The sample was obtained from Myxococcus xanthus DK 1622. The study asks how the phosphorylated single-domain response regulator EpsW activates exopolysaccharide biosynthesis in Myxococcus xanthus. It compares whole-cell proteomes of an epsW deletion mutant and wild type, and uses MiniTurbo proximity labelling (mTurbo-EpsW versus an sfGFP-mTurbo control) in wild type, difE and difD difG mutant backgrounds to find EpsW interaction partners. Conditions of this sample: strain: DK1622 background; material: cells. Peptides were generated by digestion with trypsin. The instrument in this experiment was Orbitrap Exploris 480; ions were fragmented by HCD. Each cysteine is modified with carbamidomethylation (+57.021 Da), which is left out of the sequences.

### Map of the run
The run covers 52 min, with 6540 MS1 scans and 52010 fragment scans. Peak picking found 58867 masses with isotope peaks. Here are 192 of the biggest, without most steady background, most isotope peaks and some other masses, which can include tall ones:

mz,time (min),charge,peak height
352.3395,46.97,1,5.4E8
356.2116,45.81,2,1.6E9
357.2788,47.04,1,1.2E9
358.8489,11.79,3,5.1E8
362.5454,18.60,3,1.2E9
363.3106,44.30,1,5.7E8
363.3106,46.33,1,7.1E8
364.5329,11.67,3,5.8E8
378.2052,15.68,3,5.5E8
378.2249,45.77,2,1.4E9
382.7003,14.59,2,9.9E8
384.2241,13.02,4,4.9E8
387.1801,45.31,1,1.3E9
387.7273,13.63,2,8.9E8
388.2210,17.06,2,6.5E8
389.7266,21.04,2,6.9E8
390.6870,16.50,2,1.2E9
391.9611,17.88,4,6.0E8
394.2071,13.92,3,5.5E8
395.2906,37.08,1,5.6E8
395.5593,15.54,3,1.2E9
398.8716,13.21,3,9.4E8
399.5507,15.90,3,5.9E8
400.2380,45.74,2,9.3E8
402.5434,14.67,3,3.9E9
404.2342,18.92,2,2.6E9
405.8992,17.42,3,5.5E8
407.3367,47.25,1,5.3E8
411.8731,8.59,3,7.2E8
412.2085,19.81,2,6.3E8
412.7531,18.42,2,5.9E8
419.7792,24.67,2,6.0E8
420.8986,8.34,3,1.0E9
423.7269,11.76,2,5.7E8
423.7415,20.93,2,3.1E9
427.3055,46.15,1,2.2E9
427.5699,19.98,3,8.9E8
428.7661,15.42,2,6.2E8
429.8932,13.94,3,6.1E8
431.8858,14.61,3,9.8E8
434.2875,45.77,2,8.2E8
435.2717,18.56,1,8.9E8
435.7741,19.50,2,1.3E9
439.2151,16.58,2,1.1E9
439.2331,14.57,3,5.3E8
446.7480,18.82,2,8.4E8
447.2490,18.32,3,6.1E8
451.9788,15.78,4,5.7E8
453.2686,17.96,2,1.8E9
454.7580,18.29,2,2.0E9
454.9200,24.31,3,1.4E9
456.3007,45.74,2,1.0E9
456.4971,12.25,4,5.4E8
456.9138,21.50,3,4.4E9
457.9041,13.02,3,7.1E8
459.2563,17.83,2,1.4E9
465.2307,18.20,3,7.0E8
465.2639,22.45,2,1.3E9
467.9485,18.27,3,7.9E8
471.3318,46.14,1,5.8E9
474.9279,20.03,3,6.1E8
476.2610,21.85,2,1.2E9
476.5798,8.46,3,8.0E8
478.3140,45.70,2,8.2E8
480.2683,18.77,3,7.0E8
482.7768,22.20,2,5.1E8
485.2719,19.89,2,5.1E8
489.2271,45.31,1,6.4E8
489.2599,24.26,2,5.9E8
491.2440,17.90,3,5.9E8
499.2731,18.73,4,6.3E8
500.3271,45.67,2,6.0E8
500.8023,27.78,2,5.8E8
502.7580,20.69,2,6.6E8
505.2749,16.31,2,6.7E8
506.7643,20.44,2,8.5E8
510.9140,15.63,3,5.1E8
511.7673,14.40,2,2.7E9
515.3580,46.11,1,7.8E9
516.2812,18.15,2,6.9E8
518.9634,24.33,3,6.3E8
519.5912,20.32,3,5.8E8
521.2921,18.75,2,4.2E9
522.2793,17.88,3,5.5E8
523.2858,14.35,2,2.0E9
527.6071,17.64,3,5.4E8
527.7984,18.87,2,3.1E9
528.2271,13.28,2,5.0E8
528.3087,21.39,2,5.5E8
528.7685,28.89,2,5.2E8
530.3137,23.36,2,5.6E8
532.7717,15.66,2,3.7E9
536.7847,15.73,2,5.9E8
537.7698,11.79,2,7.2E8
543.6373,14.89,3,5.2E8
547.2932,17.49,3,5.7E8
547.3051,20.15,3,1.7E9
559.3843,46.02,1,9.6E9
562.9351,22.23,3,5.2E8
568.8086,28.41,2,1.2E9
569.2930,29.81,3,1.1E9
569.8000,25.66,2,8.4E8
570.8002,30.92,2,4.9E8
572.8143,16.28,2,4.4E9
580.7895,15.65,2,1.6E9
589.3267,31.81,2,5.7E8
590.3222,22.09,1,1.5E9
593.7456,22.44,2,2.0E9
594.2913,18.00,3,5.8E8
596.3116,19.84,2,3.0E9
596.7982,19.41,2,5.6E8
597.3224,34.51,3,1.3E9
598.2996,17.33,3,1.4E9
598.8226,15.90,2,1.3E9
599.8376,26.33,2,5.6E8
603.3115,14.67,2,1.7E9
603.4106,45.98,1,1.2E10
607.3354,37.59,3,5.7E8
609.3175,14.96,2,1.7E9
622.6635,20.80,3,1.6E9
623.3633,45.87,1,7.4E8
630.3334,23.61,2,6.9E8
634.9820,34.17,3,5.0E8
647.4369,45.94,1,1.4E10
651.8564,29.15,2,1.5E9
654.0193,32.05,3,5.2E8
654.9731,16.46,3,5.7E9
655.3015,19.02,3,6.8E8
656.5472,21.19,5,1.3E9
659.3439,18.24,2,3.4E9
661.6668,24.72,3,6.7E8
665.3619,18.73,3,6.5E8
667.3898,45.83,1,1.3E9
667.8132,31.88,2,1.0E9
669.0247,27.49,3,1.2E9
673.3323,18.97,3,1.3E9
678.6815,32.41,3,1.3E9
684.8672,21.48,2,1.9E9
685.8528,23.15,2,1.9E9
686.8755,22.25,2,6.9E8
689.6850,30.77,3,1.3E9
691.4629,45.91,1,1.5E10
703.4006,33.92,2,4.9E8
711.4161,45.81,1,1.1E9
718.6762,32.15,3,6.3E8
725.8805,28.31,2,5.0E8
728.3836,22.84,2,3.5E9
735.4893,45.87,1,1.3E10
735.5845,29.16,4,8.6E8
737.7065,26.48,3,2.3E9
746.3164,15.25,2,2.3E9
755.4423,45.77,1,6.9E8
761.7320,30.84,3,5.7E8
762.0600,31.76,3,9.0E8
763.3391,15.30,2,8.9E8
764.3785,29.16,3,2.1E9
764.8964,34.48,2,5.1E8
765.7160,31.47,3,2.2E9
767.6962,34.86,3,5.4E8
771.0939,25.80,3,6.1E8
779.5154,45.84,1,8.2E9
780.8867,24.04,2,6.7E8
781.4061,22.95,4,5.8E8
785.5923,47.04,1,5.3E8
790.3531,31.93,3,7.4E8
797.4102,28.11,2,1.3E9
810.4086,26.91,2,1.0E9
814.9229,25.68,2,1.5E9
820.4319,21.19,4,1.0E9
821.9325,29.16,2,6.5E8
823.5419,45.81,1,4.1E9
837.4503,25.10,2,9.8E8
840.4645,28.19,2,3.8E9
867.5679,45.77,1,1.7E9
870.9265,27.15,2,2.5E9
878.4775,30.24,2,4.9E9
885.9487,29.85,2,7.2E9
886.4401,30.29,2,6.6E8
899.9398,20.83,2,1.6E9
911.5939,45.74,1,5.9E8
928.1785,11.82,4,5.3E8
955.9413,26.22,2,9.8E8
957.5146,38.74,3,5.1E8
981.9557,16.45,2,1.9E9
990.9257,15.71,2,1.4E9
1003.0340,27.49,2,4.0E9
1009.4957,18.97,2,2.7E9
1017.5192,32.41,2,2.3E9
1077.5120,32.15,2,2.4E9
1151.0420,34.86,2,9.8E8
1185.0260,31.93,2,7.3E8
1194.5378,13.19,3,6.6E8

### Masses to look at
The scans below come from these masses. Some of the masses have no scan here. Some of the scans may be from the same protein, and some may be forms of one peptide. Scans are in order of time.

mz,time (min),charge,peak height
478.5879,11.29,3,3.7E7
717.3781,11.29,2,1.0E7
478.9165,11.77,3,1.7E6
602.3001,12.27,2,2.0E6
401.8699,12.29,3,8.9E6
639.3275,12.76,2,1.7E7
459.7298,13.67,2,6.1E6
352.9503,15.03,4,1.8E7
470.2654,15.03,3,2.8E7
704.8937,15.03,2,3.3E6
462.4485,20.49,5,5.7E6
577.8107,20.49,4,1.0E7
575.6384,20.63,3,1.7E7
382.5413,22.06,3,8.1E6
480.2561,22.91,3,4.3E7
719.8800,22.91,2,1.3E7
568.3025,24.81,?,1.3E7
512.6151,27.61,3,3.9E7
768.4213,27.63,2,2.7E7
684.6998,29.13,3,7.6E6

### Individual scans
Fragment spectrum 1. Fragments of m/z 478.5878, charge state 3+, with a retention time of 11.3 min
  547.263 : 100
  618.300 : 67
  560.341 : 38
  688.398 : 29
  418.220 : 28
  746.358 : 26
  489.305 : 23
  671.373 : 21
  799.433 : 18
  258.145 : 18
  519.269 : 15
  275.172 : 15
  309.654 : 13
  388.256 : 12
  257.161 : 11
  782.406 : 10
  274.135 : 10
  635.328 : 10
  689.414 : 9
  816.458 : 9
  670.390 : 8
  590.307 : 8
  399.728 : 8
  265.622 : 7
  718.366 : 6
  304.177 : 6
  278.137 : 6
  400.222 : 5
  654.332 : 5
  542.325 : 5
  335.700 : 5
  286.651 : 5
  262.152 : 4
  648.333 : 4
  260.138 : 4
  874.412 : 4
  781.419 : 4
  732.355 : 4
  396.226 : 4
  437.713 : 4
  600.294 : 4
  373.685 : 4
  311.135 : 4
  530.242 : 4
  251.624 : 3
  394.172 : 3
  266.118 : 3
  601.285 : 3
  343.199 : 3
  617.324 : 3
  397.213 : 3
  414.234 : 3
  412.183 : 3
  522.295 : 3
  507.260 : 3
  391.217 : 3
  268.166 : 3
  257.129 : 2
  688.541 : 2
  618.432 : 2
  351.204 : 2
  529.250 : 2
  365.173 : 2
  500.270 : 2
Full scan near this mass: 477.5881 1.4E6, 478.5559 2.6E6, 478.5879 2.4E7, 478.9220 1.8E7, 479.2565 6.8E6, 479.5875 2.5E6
Peptide matches:
#1 RFNEAQQATIQK (0.99)
Source protein: Adventurous-gliding motility protein Z (aglZ, Q1D823)
Fragment matches: 275.172 is y2; 388.256 is y3; 489.305 is y4; 560.341 is y5; 688.398 is y6; 816.458 is y7; 304.177 is b2; 418.220 is b3; 547.263 is b4; 274.135 is b4²⁺; 618.300 is b5; 309.654 is b5²⁺; 746.358 is b6; 373.685 is b6²⁺; 874.412 is b7; 437.713 is b7²⁺; 257.161 is y2-H2O; 258.145 is y2-NH3; 542.325 is y5-H2O; 670.390 is y6-H2O; 671.373 is y6-NH3; 335.700 is y6-H2O²⁺; 799.433 is y7-NH3; 399.728 is y7-H2O²⁺; 400.222 is y7-NH3²⁺; 529.250 is b4-H2O; 265.622 is b4-NH3²⁺; 600.294 is b5-H2O; 365.173 is b6-NH3²⁺; 519.269 is a4; 590.307 is a5; 718.366 is a6; 343.199 is int. TIQ; 414.234 is int. QATI

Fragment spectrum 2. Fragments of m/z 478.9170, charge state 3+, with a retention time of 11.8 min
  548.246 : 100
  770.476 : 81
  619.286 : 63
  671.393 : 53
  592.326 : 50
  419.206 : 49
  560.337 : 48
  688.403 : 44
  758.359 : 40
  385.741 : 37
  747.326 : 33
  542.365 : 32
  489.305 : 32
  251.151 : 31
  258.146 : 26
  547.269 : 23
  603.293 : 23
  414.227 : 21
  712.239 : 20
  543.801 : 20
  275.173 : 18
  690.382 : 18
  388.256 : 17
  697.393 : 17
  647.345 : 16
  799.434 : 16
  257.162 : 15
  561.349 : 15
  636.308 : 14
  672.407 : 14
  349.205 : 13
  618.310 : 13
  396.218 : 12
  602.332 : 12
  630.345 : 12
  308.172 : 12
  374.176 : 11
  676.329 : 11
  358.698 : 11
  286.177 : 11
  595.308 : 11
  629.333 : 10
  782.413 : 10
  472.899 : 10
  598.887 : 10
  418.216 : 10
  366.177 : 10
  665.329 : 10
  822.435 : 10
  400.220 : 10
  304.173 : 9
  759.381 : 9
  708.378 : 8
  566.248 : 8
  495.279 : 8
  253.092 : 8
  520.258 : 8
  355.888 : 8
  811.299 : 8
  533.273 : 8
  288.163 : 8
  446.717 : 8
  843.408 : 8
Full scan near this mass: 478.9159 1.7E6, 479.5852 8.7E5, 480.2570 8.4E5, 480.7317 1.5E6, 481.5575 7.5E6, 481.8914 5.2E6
Against scan 1, this peptide measures about 0.99 Da heavier. The peaks in common include that scan's y2, y3, y4, y5 and y6. Shifted by that mass, divided by the ion's charge: scan 1's b3 to 419.206, b4 to 548.246, b5 to 619.286, b6²⁺ to 374.176.
Peptide matches:
#1 RFN[Deamidated]EAQQATIQK (0.98)
Source protein: Adventurous-gliding motility protein Z (aglZ, Q1D823)
Fragment matches: 275.173 is y2; 388.256 is y3; 489.305 is y4; 560.337 is y5; 688.403 is y6; 419.206 is b3; 548.246 is b4; 619.286 is b5; 374.176 is b6²⁺; 257.162 is y2-H2O; 258.146 is y2-NH3; 799.434 is y7-NH3; 400.220 is y7-NH3²⁺; 636.308 is b11-NH3²⁺; 286.177 is int. ATI

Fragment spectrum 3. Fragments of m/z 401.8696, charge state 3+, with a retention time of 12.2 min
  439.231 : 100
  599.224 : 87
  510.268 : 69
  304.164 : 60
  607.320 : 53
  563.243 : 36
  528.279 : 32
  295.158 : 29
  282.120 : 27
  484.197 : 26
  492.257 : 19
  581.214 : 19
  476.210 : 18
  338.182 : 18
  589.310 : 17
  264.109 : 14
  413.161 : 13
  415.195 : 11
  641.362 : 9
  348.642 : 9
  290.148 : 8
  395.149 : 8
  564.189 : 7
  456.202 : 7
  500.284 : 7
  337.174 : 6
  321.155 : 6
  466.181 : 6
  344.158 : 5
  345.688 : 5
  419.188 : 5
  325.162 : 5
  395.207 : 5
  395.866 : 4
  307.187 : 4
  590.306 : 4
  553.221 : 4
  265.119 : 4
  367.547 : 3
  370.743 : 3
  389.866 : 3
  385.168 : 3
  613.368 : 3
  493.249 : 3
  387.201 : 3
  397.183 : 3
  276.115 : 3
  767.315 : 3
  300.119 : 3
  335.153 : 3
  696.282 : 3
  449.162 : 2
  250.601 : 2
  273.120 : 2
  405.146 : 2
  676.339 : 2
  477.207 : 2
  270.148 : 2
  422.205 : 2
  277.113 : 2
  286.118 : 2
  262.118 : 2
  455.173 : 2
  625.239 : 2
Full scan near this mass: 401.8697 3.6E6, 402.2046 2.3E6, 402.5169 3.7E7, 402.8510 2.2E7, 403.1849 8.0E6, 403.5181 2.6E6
Peptide matches:
#1 ERELLSGEDR (0.99)
Source protein: Adventurous-gliding motility protein Z (aglZ, Q1D823)
Fragment matches: 290.148 is y2; 419.188 is y3; 476.210 is y4; 563.243 is y5; 282.120 is y5²⁺; 395.207 is y7²⁺; 415.195 is b3; 528.279 is b4; 641.362 is b5; 273.120 is y2-NH3; 397.183 is b3-H2O; 510.268 is b4-H2O; 387.201 is a3; 500.284 is a4; 613.368 is a5; 395.866 is precursor-H2O³⁺
Likely interfering peptide: GHSMADPATYR [z=3] - 338.182 is y2; 413.161 is b4; 439.231 is y3; 484.197 is b5; 599.224 is b6; 607.320 is y5; 696.282 is b7; 767.315 is b8

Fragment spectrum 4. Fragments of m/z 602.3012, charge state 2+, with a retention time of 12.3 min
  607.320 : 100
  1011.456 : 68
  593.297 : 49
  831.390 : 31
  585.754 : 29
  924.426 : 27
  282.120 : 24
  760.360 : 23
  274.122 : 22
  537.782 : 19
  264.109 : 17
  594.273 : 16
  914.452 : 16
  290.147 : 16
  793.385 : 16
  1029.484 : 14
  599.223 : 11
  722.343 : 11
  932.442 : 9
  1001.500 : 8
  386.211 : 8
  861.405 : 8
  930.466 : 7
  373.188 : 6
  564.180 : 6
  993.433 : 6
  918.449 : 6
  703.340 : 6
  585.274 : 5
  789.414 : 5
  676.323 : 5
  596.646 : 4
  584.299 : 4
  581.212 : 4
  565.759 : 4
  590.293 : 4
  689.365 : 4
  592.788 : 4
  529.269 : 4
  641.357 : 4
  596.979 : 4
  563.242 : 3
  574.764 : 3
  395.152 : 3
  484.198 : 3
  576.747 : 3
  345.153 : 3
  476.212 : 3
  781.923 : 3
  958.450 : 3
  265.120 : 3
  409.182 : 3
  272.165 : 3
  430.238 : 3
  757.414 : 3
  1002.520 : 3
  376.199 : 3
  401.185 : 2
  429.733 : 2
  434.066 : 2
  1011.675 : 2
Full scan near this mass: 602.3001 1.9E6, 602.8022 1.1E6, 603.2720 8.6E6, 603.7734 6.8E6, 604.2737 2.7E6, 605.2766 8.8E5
Same neutral mass as scan 3, at another charge and at about the same time. The peaks in common include scan 3's b5, y2, y4, y5 and y5²⁺.
Peptide matches:
#1 ERELLSGEDR (0.99)
Source protein: Adventurous-gliding motility protein Z (aglZ, Q1D823)
Fragment matches: 290.147 is y2; 476.212 is y4; 563.242 is y5; 282.120 is y5²⁺; 676.323 is y6; 789.414 is y7; 918.449 is y8; 537.782 is y9²⁺; 641.357 is b5; 914.452 is b8; 1029.484 is b9; 401.185 is y3-H2O; 529.269 is y9-NH3²⁺; 1011.456 is b9-H2O; 593.297 is precursor-H2O²⁺
Likely interfering peptide: GHSMADPATYR [z=2] - 484.198 is b5; 599.223 is b6; 607.320 is y5; 722.343 is y6; 793.385 is y7; 924.426 is y8

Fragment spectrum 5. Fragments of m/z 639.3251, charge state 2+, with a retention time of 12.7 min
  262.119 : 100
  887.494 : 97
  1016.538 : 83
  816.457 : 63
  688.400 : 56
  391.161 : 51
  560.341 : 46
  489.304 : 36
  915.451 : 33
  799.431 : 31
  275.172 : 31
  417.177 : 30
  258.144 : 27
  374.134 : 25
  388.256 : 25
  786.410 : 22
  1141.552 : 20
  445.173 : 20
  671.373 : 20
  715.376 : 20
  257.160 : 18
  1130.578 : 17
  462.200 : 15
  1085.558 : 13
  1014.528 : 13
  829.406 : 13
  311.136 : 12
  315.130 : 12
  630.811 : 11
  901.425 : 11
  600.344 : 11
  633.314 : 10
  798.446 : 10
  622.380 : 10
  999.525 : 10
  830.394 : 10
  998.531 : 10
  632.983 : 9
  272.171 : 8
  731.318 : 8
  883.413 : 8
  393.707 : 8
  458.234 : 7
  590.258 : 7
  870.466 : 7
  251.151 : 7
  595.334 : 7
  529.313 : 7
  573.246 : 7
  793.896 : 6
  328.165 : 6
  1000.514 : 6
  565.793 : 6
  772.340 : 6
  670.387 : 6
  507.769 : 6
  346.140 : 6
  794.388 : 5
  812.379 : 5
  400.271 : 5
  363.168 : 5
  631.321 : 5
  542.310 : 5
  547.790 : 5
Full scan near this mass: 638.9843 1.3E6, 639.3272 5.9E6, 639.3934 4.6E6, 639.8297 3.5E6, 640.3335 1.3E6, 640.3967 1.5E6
Relative to scan 1, this peptide measures about 156.11 Da lighter. Shared peaks include scan 1's y2, y3, y4, y5, y6 and y7. Shifted by that mass: that scan's b3 to 262.119 (b2 here), b4 to 391.161 (b3 here), b5 to 462.200 (b4 here), b6 to 590.258 (b5 here).
Peptide matches:
#1 FNEAQQATIQK (0.99)
Source protein: Adventurous-gliding motility protein Z (aglZ, Q1D823)
Fragment matches: 275.172 is y2; 388.256 is y3; 489.304 is y4; 560.341 is y5; 688.400 is y6; 816.457 is y7; 887.494 is y8; 1016.538 is y9; 1130.578 is y10; 565.793 is y10²⁺; 262.119 is b2; 391.161 is b3; 462.200 is b4; 590.258 is b5; 257.160 is y2-H2O; 258.144 is y2-NH3; 670.387 is y6-H2O; 671.373 is y6-NH3; 798.446 is y7-H2O; 799.431 is y7-NH3; 870.466 is y8-NH3; 998.531 is y9-H2O; 374.134 is b3-NH3; 445.173 is b4-NH3; 363.168 is a3; 630.811 is precursor-NH3²⁺; 315.130 is int. NEA; 328.165 is int. AQQ

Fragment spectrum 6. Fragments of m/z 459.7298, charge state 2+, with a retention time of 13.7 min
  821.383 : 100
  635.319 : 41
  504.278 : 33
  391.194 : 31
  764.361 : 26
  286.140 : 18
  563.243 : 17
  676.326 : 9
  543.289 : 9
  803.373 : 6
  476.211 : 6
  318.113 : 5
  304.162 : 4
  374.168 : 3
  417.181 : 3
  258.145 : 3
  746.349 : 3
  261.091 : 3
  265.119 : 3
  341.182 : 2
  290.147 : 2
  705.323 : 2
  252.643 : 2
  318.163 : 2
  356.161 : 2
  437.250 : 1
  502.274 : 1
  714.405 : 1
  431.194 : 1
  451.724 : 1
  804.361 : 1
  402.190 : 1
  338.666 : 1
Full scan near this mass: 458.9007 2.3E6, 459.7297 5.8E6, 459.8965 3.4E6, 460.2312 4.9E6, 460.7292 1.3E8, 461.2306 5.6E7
Against scan 3, this peptide measures about 285.14 Da lighter. Recurring here: that scan's y2, y4 and y5.
Peptide matches:
#1 ELLSGEDR (0.90)
Source protein: Adventurous-gliding motility protein Z (aglZ, Q1D823)
Fragment matches: 290.147 is y2; 476.211 is y4; 563.243 is y5; 676.326 is y6; 338.666 is y6²⁺
Likely interfering peptide: VGEMISER [z=2] - 286.140 is b3; 304.162 is y2; 391.194 is y3; 417.181 is b4; 504.278 is y4; 635.319 is y5; 764.361 is y6; 821.383 is y7

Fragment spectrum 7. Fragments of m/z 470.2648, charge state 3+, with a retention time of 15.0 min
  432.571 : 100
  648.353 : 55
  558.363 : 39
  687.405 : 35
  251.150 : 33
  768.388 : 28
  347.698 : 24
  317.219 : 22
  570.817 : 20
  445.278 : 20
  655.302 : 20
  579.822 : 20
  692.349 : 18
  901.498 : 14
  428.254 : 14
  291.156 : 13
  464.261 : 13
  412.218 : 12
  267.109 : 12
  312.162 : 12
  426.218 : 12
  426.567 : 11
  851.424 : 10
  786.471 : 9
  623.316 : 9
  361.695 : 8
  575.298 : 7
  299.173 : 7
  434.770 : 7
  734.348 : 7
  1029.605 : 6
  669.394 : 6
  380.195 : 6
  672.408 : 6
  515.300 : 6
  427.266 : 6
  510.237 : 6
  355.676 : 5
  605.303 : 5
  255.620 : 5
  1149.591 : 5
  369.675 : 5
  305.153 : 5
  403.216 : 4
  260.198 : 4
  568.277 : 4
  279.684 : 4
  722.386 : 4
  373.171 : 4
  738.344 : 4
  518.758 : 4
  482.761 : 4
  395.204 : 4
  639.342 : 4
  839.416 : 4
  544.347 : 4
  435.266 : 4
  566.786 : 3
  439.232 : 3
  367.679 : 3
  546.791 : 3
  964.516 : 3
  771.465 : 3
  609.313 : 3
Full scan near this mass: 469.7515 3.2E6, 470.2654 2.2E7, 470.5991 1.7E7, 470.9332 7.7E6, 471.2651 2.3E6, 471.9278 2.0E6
Peptide matches:
#1 IHEKDVELQGLK (0.99)
Source protein: Adventurous-gliding motility protein Z (aglZ, Q1D823)
Fragment matches: 260.198 is y2; 317.219 is y3; 445.278 is y4; 558.363 is y5; 279.684 is y5²⁺; 687.405 is y6; 786.471 is y7; 901.498 is y8; 1029.605 is y9; 515.300 is y9²⁺; 579.822 is y10²⁺; 648.353 is y11²⁺; 432.571 is y11³⁺; 251.150 is b2; 380.195 is b3; 623.316 is b5; 312.162 is b5²⁺; 722.386 is b6; 361.695 is b6²⁺; 851.424 is b7; 426.218 is b7²⁺; 964.516 is b8; 482.761 is b8²⁺; 546.791 is b9²⁺; 1149.591 is b10; 575.298 is b10²⁺; 427.266 is y4-H2O; 428.254 is y4-NH3; 669.394 is y6-H2O; 570.817 is y10-H2O²⁺; 639.342 is y11-H2O²⁺; 605.303 is b5-H2O; 566.786 is b10-NH3²⁺; 464.261 is precursor-H2O³⁺; 267.109 is int. HE; 299.173 is int. LQG; 373.171 is int. EKD; 395.204 is int. HEK

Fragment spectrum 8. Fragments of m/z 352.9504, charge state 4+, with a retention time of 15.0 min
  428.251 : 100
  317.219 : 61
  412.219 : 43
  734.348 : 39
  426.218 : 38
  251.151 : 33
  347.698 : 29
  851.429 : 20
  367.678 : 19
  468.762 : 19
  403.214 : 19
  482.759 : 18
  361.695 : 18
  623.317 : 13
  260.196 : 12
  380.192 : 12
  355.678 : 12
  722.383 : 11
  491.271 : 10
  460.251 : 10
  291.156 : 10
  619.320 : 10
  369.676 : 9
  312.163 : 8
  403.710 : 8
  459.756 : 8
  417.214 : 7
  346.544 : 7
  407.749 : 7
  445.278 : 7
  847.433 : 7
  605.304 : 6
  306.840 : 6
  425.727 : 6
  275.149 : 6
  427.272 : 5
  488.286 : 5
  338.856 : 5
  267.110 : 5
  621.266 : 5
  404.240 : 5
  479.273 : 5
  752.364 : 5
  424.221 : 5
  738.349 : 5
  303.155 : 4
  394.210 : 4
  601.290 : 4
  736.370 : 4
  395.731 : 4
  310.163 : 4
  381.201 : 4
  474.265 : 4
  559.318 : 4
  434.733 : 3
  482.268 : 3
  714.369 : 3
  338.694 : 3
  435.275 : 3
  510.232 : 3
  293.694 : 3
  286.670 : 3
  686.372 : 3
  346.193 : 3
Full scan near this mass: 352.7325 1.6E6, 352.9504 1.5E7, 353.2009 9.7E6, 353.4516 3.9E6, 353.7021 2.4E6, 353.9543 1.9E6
The same neutral mass as scan 7, in a different charge state and at about the same time. Shared peaks include that scan's b6, b6²⁺, b7, b7²⁺, b8²⁺, y2, y3 and y4.
Peptide matches:
#1 IHEKDVELQGLK (0.99)
Source protein: Adventurous-gliding motility protein Z (aglZ, Q1D823)
Fragment matches: 260.196 is y2; 317.219 is y3; 445.278 is y4; 251.151 is b2; 380.192 is b3; 623.317 is b5; 312.163 is b5²⁺; 722.383 is b6; 361.695 is b6²⁺; 851.429 is b7; 426.218 is b7²⁺; 482.759 is b8²⁺; 428.251 is y4-NH3; 605.304 is b5-H2O; 303.155 is b5-H2O²⁺; 417.214 is b7-H2O²⁺; 267.110 is int. HE; 510.232 is int. HEKD

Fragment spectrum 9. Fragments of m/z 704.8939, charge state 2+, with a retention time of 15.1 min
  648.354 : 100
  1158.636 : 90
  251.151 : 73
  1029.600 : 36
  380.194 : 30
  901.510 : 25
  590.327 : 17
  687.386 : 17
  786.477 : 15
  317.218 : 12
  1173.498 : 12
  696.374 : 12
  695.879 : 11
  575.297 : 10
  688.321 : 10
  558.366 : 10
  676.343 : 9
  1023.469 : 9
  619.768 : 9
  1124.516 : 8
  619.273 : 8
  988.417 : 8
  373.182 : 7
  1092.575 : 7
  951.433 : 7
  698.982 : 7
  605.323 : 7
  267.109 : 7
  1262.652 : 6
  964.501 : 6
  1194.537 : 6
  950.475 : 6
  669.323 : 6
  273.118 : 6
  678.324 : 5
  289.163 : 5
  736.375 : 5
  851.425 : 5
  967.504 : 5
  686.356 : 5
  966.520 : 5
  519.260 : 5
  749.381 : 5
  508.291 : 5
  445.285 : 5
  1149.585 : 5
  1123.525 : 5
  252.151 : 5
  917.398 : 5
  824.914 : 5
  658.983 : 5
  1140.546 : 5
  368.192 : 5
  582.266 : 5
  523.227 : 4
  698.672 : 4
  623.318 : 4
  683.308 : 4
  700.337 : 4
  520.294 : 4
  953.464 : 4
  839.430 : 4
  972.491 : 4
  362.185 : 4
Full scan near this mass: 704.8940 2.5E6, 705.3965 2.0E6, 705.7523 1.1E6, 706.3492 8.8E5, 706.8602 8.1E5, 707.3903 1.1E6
The same neutral mass as scan 7, in a different charge state and at about the same time. The peaks in common include that scan's b10²⁺, y3, y4, y5, y7, y8, y9 and y11²⁺.
Peptide matches:
#1 IHEKDVELQGLK (0.99)
Source protein: Adventurous-gliding motility protein Z (aglZ, Q1D823)
Fragment matches: 317.218 is y3; 445.285 is y4; 558.366 is y5; 786.477 is y7; 901.510 is y8; 1029.600 is y9; 1158.636 is y10; 648.354 is y11²⁺; 251.151 is b2; 380.194 is b3; 508.291 is b4; 623.318 is b5; 851.425 is b7; 964.501 is b8; 1092.575 is b9; 1149.585 is b10; 575.297 is b10²⁺; 362.185 is b3-H2O; 695.879 is precursor-H2O²⁺; 696.374 is precursor-NH3²⁺; 267.109 is int. HE

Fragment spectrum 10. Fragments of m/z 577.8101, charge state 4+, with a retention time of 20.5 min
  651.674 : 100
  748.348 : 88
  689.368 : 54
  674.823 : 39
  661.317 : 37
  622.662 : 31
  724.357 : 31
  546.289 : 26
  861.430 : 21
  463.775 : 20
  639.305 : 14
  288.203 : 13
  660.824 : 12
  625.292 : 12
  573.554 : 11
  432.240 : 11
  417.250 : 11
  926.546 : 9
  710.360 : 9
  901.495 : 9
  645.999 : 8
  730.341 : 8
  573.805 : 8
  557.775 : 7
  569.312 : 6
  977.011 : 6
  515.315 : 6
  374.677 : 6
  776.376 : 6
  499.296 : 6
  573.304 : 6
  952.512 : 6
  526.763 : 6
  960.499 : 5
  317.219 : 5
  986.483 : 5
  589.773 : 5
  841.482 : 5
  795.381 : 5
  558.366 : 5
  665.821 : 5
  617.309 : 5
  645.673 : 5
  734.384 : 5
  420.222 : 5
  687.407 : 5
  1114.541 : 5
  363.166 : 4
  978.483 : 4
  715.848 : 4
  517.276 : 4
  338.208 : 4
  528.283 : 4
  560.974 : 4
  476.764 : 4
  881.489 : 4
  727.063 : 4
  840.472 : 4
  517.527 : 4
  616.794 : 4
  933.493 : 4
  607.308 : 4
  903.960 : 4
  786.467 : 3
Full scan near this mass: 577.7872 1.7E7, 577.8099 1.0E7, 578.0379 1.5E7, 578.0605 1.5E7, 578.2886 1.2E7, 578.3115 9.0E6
Relative to scan 9, this peptide measures about 899.44 Da heavier. The peaks in common include that scan's y3, y5, y7 and y8.
Peptide matches:
#1 ELLSGEDRIHEKDVELQGLK (0.99)
Source protein: Adventurous-gliding motility protein Z (aglZ, Q1D823)
Fragment matches: 317.219 is y3; 558.366 is y5; 687.407 is y6; 786.467 is y7; 901.495 is y8; 840.472 is y14²⁺; 933.493 is y16²⁺; 622.662 is y16³⁺; 977.011 is y17²⁺; 651.674 is y17³⁺; 689.368 is y18³⁺; 517.276 is y18⁴⁺; 727.063 is y19³⁺; 338.208 is b3-H2O; 573.304 is precursor-H2O⁴⁺; 573.554 is precursor-NH3⁴⁺; 517.527 is y18⁴⁺ 13C; 573.805 is precursor-NH3⁴⁺ 13C

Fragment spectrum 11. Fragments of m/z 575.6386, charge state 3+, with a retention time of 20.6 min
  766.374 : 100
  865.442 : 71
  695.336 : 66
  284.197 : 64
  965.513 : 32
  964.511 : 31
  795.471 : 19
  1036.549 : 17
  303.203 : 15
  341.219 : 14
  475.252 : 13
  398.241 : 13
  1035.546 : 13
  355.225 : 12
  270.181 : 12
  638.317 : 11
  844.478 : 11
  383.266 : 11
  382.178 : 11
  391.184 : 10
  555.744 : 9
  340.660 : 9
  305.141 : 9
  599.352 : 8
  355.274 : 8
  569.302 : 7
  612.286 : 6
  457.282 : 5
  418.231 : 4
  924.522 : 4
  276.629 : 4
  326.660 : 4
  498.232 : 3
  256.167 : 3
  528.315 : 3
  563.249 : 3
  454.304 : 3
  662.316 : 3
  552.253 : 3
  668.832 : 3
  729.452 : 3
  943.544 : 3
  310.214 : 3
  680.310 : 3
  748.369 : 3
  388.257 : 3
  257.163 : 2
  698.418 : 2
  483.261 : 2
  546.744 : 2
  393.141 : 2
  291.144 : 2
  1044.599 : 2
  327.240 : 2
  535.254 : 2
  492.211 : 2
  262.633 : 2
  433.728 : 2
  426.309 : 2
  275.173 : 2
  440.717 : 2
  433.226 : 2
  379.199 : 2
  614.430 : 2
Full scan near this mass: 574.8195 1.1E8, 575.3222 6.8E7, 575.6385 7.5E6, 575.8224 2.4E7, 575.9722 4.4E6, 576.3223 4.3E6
Peptide matches:
#1 EREHGATVDDLLLQK isolated at M+1 (0.99)
Source protein: Adventurous-gliding motility protein Z (aglZ, Q1D823)
Fragment matches: 275.173 is y2; 388.257 is y3; 614.430 is y5; 729.452 is y6; 844.478 is y7; 943.544 is y8; 1044.599 is y9; 552.253 is b4; 276.629 is b4²⁺; 305.141 is b5²⁺; 680.310 is b6; 340.660 is b6²⁺; 391.184 is b7²⁺; 440.717 is b8²⁺; 498.232 is b9²⁺; 555.744 is b10²⁺; 612.286 is b11²⁺; 668.832 is b12²⁺; 257.163 is y2-H2O; 382.178 is b7-H2O²⁺; 546.744 is b10-H2O²⁺; 569.302 is precursor-H2O³⁺

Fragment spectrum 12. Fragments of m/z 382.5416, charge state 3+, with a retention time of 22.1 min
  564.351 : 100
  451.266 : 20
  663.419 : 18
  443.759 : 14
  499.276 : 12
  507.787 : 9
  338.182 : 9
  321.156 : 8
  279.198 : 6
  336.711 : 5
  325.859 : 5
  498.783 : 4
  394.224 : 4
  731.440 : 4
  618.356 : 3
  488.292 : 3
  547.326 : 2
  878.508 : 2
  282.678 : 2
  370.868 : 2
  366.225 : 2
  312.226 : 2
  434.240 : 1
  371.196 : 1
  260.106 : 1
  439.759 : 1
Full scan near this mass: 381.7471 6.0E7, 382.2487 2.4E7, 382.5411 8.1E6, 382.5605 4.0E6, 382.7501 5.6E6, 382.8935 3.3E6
Peptide matches:
#1 MQVDDLLRR (0.95)
Source protein: Adventurous-gliding motility protein Z (aglZ, Q1D823)
Fragment matches: 279.198 is y4²⁺; 336.711 is y5²⁺; 394.224 is y6²⁺; 443.759 is y7²⁺; 507.787 is y8²⁺; 260.106 is b2; 498.783 is y8-H2O²⁺; 499.276 is y8-NH3²⁺

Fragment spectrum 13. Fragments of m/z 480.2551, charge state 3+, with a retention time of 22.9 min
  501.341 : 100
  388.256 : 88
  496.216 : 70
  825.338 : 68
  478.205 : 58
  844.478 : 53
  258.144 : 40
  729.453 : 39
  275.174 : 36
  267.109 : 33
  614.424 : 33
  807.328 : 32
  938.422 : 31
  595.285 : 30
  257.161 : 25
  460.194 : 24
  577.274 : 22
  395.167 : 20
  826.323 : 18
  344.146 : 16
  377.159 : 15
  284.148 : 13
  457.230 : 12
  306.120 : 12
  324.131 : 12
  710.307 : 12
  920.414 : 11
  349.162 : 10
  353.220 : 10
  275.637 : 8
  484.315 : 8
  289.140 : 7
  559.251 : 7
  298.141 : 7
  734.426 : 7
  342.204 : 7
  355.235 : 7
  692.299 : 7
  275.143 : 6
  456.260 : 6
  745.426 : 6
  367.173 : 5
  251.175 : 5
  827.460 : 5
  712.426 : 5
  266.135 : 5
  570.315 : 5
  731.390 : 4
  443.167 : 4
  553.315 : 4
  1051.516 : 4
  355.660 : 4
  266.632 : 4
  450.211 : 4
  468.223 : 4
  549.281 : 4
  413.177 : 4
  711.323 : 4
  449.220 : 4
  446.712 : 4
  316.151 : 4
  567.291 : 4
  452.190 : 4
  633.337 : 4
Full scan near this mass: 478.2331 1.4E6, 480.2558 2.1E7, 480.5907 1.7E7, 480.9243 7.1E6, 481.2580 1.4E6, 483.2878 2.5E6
Peptide matches:
#1 EHGATVDDLLLQK (0.99)
Source protein: Adventurous-gliding motility protein Z (aglZ, Q1D823)
Fragment matches: 275.174 is y2; 388.256 is y3; 501.341 is y4; 251.175 is y4²⁺; 614.424 is y5; 729.453 is y6; 844.478 is y7; 267.109 is b2; 324.131 is b3; 395.167 is b4; 496.216 is b5; 595.285 is b6; 710.307 is b7; 355.660 is b7²⁺; 825.338 is b8; 413.177 is b8²⁺; 938.422 is b9; 1051.516 is b10; 257.161 is y2-H2O; 258.144 is y2-NH3; 484.315 is y4-NH3; 712.426 is y6-NH3; 827.460 is y7-NH3; 306.120 is b3-H2O; 377.159 is b4-H2O; 478.205 is b5-H2O; 577.274 is b6-H2O; 289.140 is b6-H2O²⁺; 692.299 is b7-H2O; 807.328 is b8-H2O; 920.414 is b9-H2O; 367.173 is a4; 468.223 is a5; 567.291 is a6; 298.141 is int. TVD-H2O; 316.151 is int. TVD; 342.204 is int. DLL; 344.146 is int. DDL; 355.235 is int. LLQ; 457.230 is int. DDLL

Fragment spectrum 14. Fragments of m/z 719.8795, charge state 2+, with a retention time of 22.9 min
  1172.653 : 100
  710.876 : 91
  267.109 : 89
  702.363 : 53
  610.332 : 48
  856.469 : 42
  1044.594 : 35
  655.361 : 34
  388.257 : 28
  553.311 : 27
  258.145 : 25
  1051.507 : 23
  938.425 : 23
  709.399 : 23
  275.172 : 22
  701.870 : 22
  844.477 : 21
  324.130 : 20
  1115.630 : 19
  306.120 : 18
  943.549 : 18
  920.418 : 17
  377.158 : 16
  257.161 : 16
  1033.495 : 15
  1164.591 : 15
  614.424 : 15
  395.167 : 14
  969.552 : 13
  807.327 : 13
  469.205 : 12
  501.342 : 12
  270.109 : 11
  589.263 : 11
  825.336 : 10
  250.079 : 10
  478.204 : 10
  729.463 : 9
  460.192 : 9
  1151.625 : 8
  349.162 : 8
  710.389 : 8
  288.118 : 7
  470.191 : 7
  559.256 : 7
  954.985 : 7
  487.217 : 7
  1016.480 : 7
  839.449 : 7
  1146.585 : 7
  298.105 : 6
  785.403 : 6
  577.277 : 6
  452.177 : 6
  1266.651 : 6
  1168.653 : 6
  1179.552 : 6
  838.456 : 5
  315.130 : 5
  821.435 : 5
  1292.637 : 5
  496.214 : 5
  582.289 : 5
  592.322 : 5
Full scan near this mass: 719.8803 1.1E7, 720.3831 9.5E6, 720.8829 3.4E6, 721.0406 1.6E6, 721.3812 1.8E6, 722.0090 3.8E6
The same neutral mass as scan 13, at another charge and at about the same time. Shared peaks include scan 13's b8, b9, b10, y2, y3, y4, y5 and y7.
Peptide matches:
#1 EHGATVDDLLLQK (0.99)
Source protein: Adventurous-gliding motility protein Z (aglZ, Q1D823)
Fragment matches: 275.172 is y2; 388.257 is y3; 501.342 is y4; 614.424 is y5; 844.477 is y7; 943.549 is y8; 1044.594 is y9; 1115.630 is y10; 1172.653 is y11; 655.361 is y12²⁺; 267.109 is b2; 324.130 is b3; 395.167 is b4; 496.214 is b5; 825.336 is b8; 938.425 is b9; 1051.507 is b10; 1164.591 is b11; 1292.637 is b12; 257.161 is y2-H2O; 258.145 is y2-NH3; 306.120 is b3-H2O; 377.158 is b4-H2O; 478.204 is b5-H2O; 577.277 is b6-H2O; 807.327 is b8-H2O; 920.418 is b9-H2O; 1033.495 is b10-H2O; 1146.585 is b11-H2O; 710.876 is precursor-H2O²⁺

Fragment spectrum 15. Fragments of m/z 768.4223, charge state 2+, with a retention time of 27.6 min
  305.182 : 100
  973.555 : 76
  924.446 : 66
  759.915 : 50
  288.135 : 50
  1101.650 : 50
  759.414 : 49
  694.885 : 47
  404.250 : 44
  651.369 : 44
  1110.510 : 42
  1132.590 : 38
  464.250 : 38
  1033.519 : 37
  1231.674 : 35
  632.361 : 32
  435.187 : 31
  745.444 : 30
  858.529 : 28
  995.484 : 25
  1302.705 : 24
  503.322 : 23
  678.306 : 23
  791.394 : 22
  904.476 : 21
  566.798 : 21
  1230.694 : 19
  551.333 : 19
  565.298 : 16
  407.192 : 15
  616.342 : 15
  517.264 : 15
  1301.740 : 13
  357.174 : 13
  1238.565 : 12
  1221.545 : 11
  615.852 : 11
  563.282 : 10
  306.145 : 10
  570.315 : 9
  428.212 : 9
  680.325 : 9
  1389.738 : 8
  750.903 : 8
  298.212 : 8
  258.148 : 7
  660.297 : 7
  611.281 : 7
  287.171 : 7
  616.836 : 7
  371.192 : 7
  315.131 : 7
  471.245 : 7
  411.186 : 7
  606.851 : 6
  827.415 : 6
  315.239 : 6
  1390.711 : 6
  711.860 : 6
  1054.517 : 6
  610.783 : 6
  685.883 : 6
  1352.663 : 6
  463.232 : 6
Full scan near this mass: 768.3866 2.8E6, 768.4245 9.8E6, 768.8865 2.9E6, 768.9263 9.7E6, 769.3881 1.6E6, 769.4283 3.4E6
Peptide matches:
#1 FSAEKDLIEVVASK (0.99)
Source protein: Adventurous-gliding motility protein Z (aglZ, Q1D823)
Fragment matches: 305.182 is y3; 404.250 is y4; 503.322 is y5; 632.361 is y6; 745.444 is y7; 858.529 is y8; 973.555 is y9; 1101.650 is y10; 551.333 is y10²⁺; 1230.694 is y11; 615.852 is y11²⁺; 1301.740 is y12; 651.369 is y12²⁺; 694.885 is y13²⁺; 306.145 is b3; 435.187 is b4; 563.282 is b5; 678.306 is b6; 791.394 is b7; 904.476 is b8; 1033.519 is b9; 517.264 is b9²⁺; 1132.590 is b10; 566.798 is b10²⁺; 1302.705 is b12; 1389.738 is b13; 287.171 is y3-H2O; 606.851 is y11-H2O²⁺; 685.883 is y13-H2O²⁺; 288.135 is b3-H2O; 660.297 is b6-H2O; 407.192 is a4; 759.414 is precursor-H2O²⁺; 471.245 is int. DLIE; 759.915 is precursor-H2O²⁺ 13C
Likely interfering peptide: LALQDAPFDTPYGK [z=2] - 298.212 is b3; 464.250 is y4; 565.298 is y5; 680.325 is y6; 924.446 is y8; 995.484 is y9; 1110.510 is y10; 1238.565 is y11

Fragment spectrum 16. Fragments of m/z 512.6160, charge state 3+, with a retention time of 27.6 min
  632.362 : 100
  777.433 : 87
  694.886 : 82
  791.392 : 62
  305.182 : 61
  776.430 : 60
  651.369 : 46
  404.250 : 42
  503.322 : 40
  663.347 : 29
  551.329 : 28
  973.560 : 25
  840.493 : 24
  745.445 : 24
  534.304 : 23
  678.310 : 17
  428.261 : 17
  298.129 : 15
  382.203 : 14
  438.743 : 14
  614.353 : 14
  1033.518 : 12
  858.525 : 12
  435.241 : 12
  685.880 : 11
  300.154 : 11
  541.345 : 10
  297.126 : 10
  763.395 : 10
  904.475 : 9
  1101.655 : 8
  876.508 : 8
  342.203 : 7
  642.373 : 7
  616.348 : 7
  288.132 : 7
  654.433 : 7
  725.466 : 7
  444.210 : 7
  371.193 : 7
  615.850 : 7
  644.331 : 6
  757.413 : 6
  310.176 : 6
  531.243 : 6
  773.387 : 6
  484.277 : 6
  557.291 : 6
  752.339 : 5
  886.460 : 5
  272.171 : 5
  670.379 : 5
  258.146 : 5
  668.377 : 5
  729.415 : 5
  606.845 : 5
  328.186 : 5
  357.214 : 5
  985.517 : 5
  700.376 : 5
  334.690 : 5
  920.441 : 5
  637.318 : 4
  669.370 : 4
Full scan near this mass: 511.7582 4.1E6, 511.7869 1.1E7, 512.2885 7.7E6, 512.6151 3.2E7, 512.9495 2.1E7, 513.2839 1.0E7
Same neutral mass as scan 15, in a different charge state and at about the same time. Shared peaks include that scan's y7, y8, y9, y10, y10²⁺, y11²⁺, y12²⁺ and y13²⁺.
Peptide matches:
#1 FSAEKDLIEVVASK (0.99)
Source protein: Adventurous-gliding motility protein Z (aglZ, Q1D823)
Fragment matches: 305.182 is y3; 404.250 is y4; 503.322 is y5; 632.362 is y6; 745.445 is y7; 858.525 is y8; 973.560 is y9; 1101.655 is y10; 551.329 is y10²⁺; 615.850 is y11²⁺; 651.369 is y12²⁺; 694.886 is y13²⁺; 678.310 is b6; 791.392 is b7; 904.475 is b8; 1033.518 is b9; 614.353 is y6-H2O; 606.845 is y11-H2O²⁺; 685.880 is y13-H2O²⁺; 288.132 is b3-H2O; 773.387 is b7-H2O; 886.460 is b8-H2O; 763.395 is a7; 258.146 is int. EK; 310.176 is int. EVV-H2O; 328.186 is int. EVV; 342.203 is int. DLI; 357.214 is int. KDL; 444.210 is int. AEKD; 616.348 is y11²⁺ 13C

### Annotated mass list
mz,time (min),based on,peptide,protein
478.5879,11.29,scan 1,RFNEAQQATIQK,aglZ
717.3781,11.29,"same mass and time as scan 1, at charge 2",RFNEAQQATIQK,aglZ
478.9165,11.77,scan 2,RFN[Deamidated]EAQQATIQK,aglZ
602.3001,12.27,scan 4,ERELLSGEDR,aglZ
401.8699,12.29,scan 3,ERELLSGEDR,aglZ
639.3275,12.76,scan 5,FNEAQQATIQK,aglZ
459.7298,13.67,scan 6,ELLSGEDR,aglZ
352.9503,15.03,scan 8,IHEKDVELQGLK,aglZ
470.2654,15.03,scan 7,IHEKDVELQGLK,aglZ
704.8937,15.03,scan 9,IHEKDVELQGLK,aglZ
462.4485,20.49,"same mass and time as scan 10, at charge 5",ELLSGEDRIHEKDVELQGLK,aglZ
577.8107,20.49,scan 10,ELLSGEDRIHEKDVELQGLK,aglZ
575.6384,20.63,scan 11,EREHGATVDDLLLQK isolated at M+1,aglZ
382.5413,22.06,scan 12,MQVDDLLRR,aglZ
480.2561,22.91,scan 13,EHGATVDDLLLQK,aglZ
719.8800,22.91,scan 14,EHGATVDDLLLQK,aglZ
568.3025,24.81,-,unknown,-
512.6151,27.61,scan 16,FSAEKDLIEVVASK,aglZ
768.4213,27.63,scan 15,FSAEKDLIEVVASK,aglZ
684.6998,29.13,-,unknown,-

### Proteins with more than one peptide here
- Scans 1, 2, 3, 4, 5, 6, 7, 8, 9, 10, 11, 12, 13, 14, 15 and 16: 10 peptides of Adventurous-gliding motility protein Z (aglZ, Q1D823). These scans cover residues 241-311 of its 1395 residues.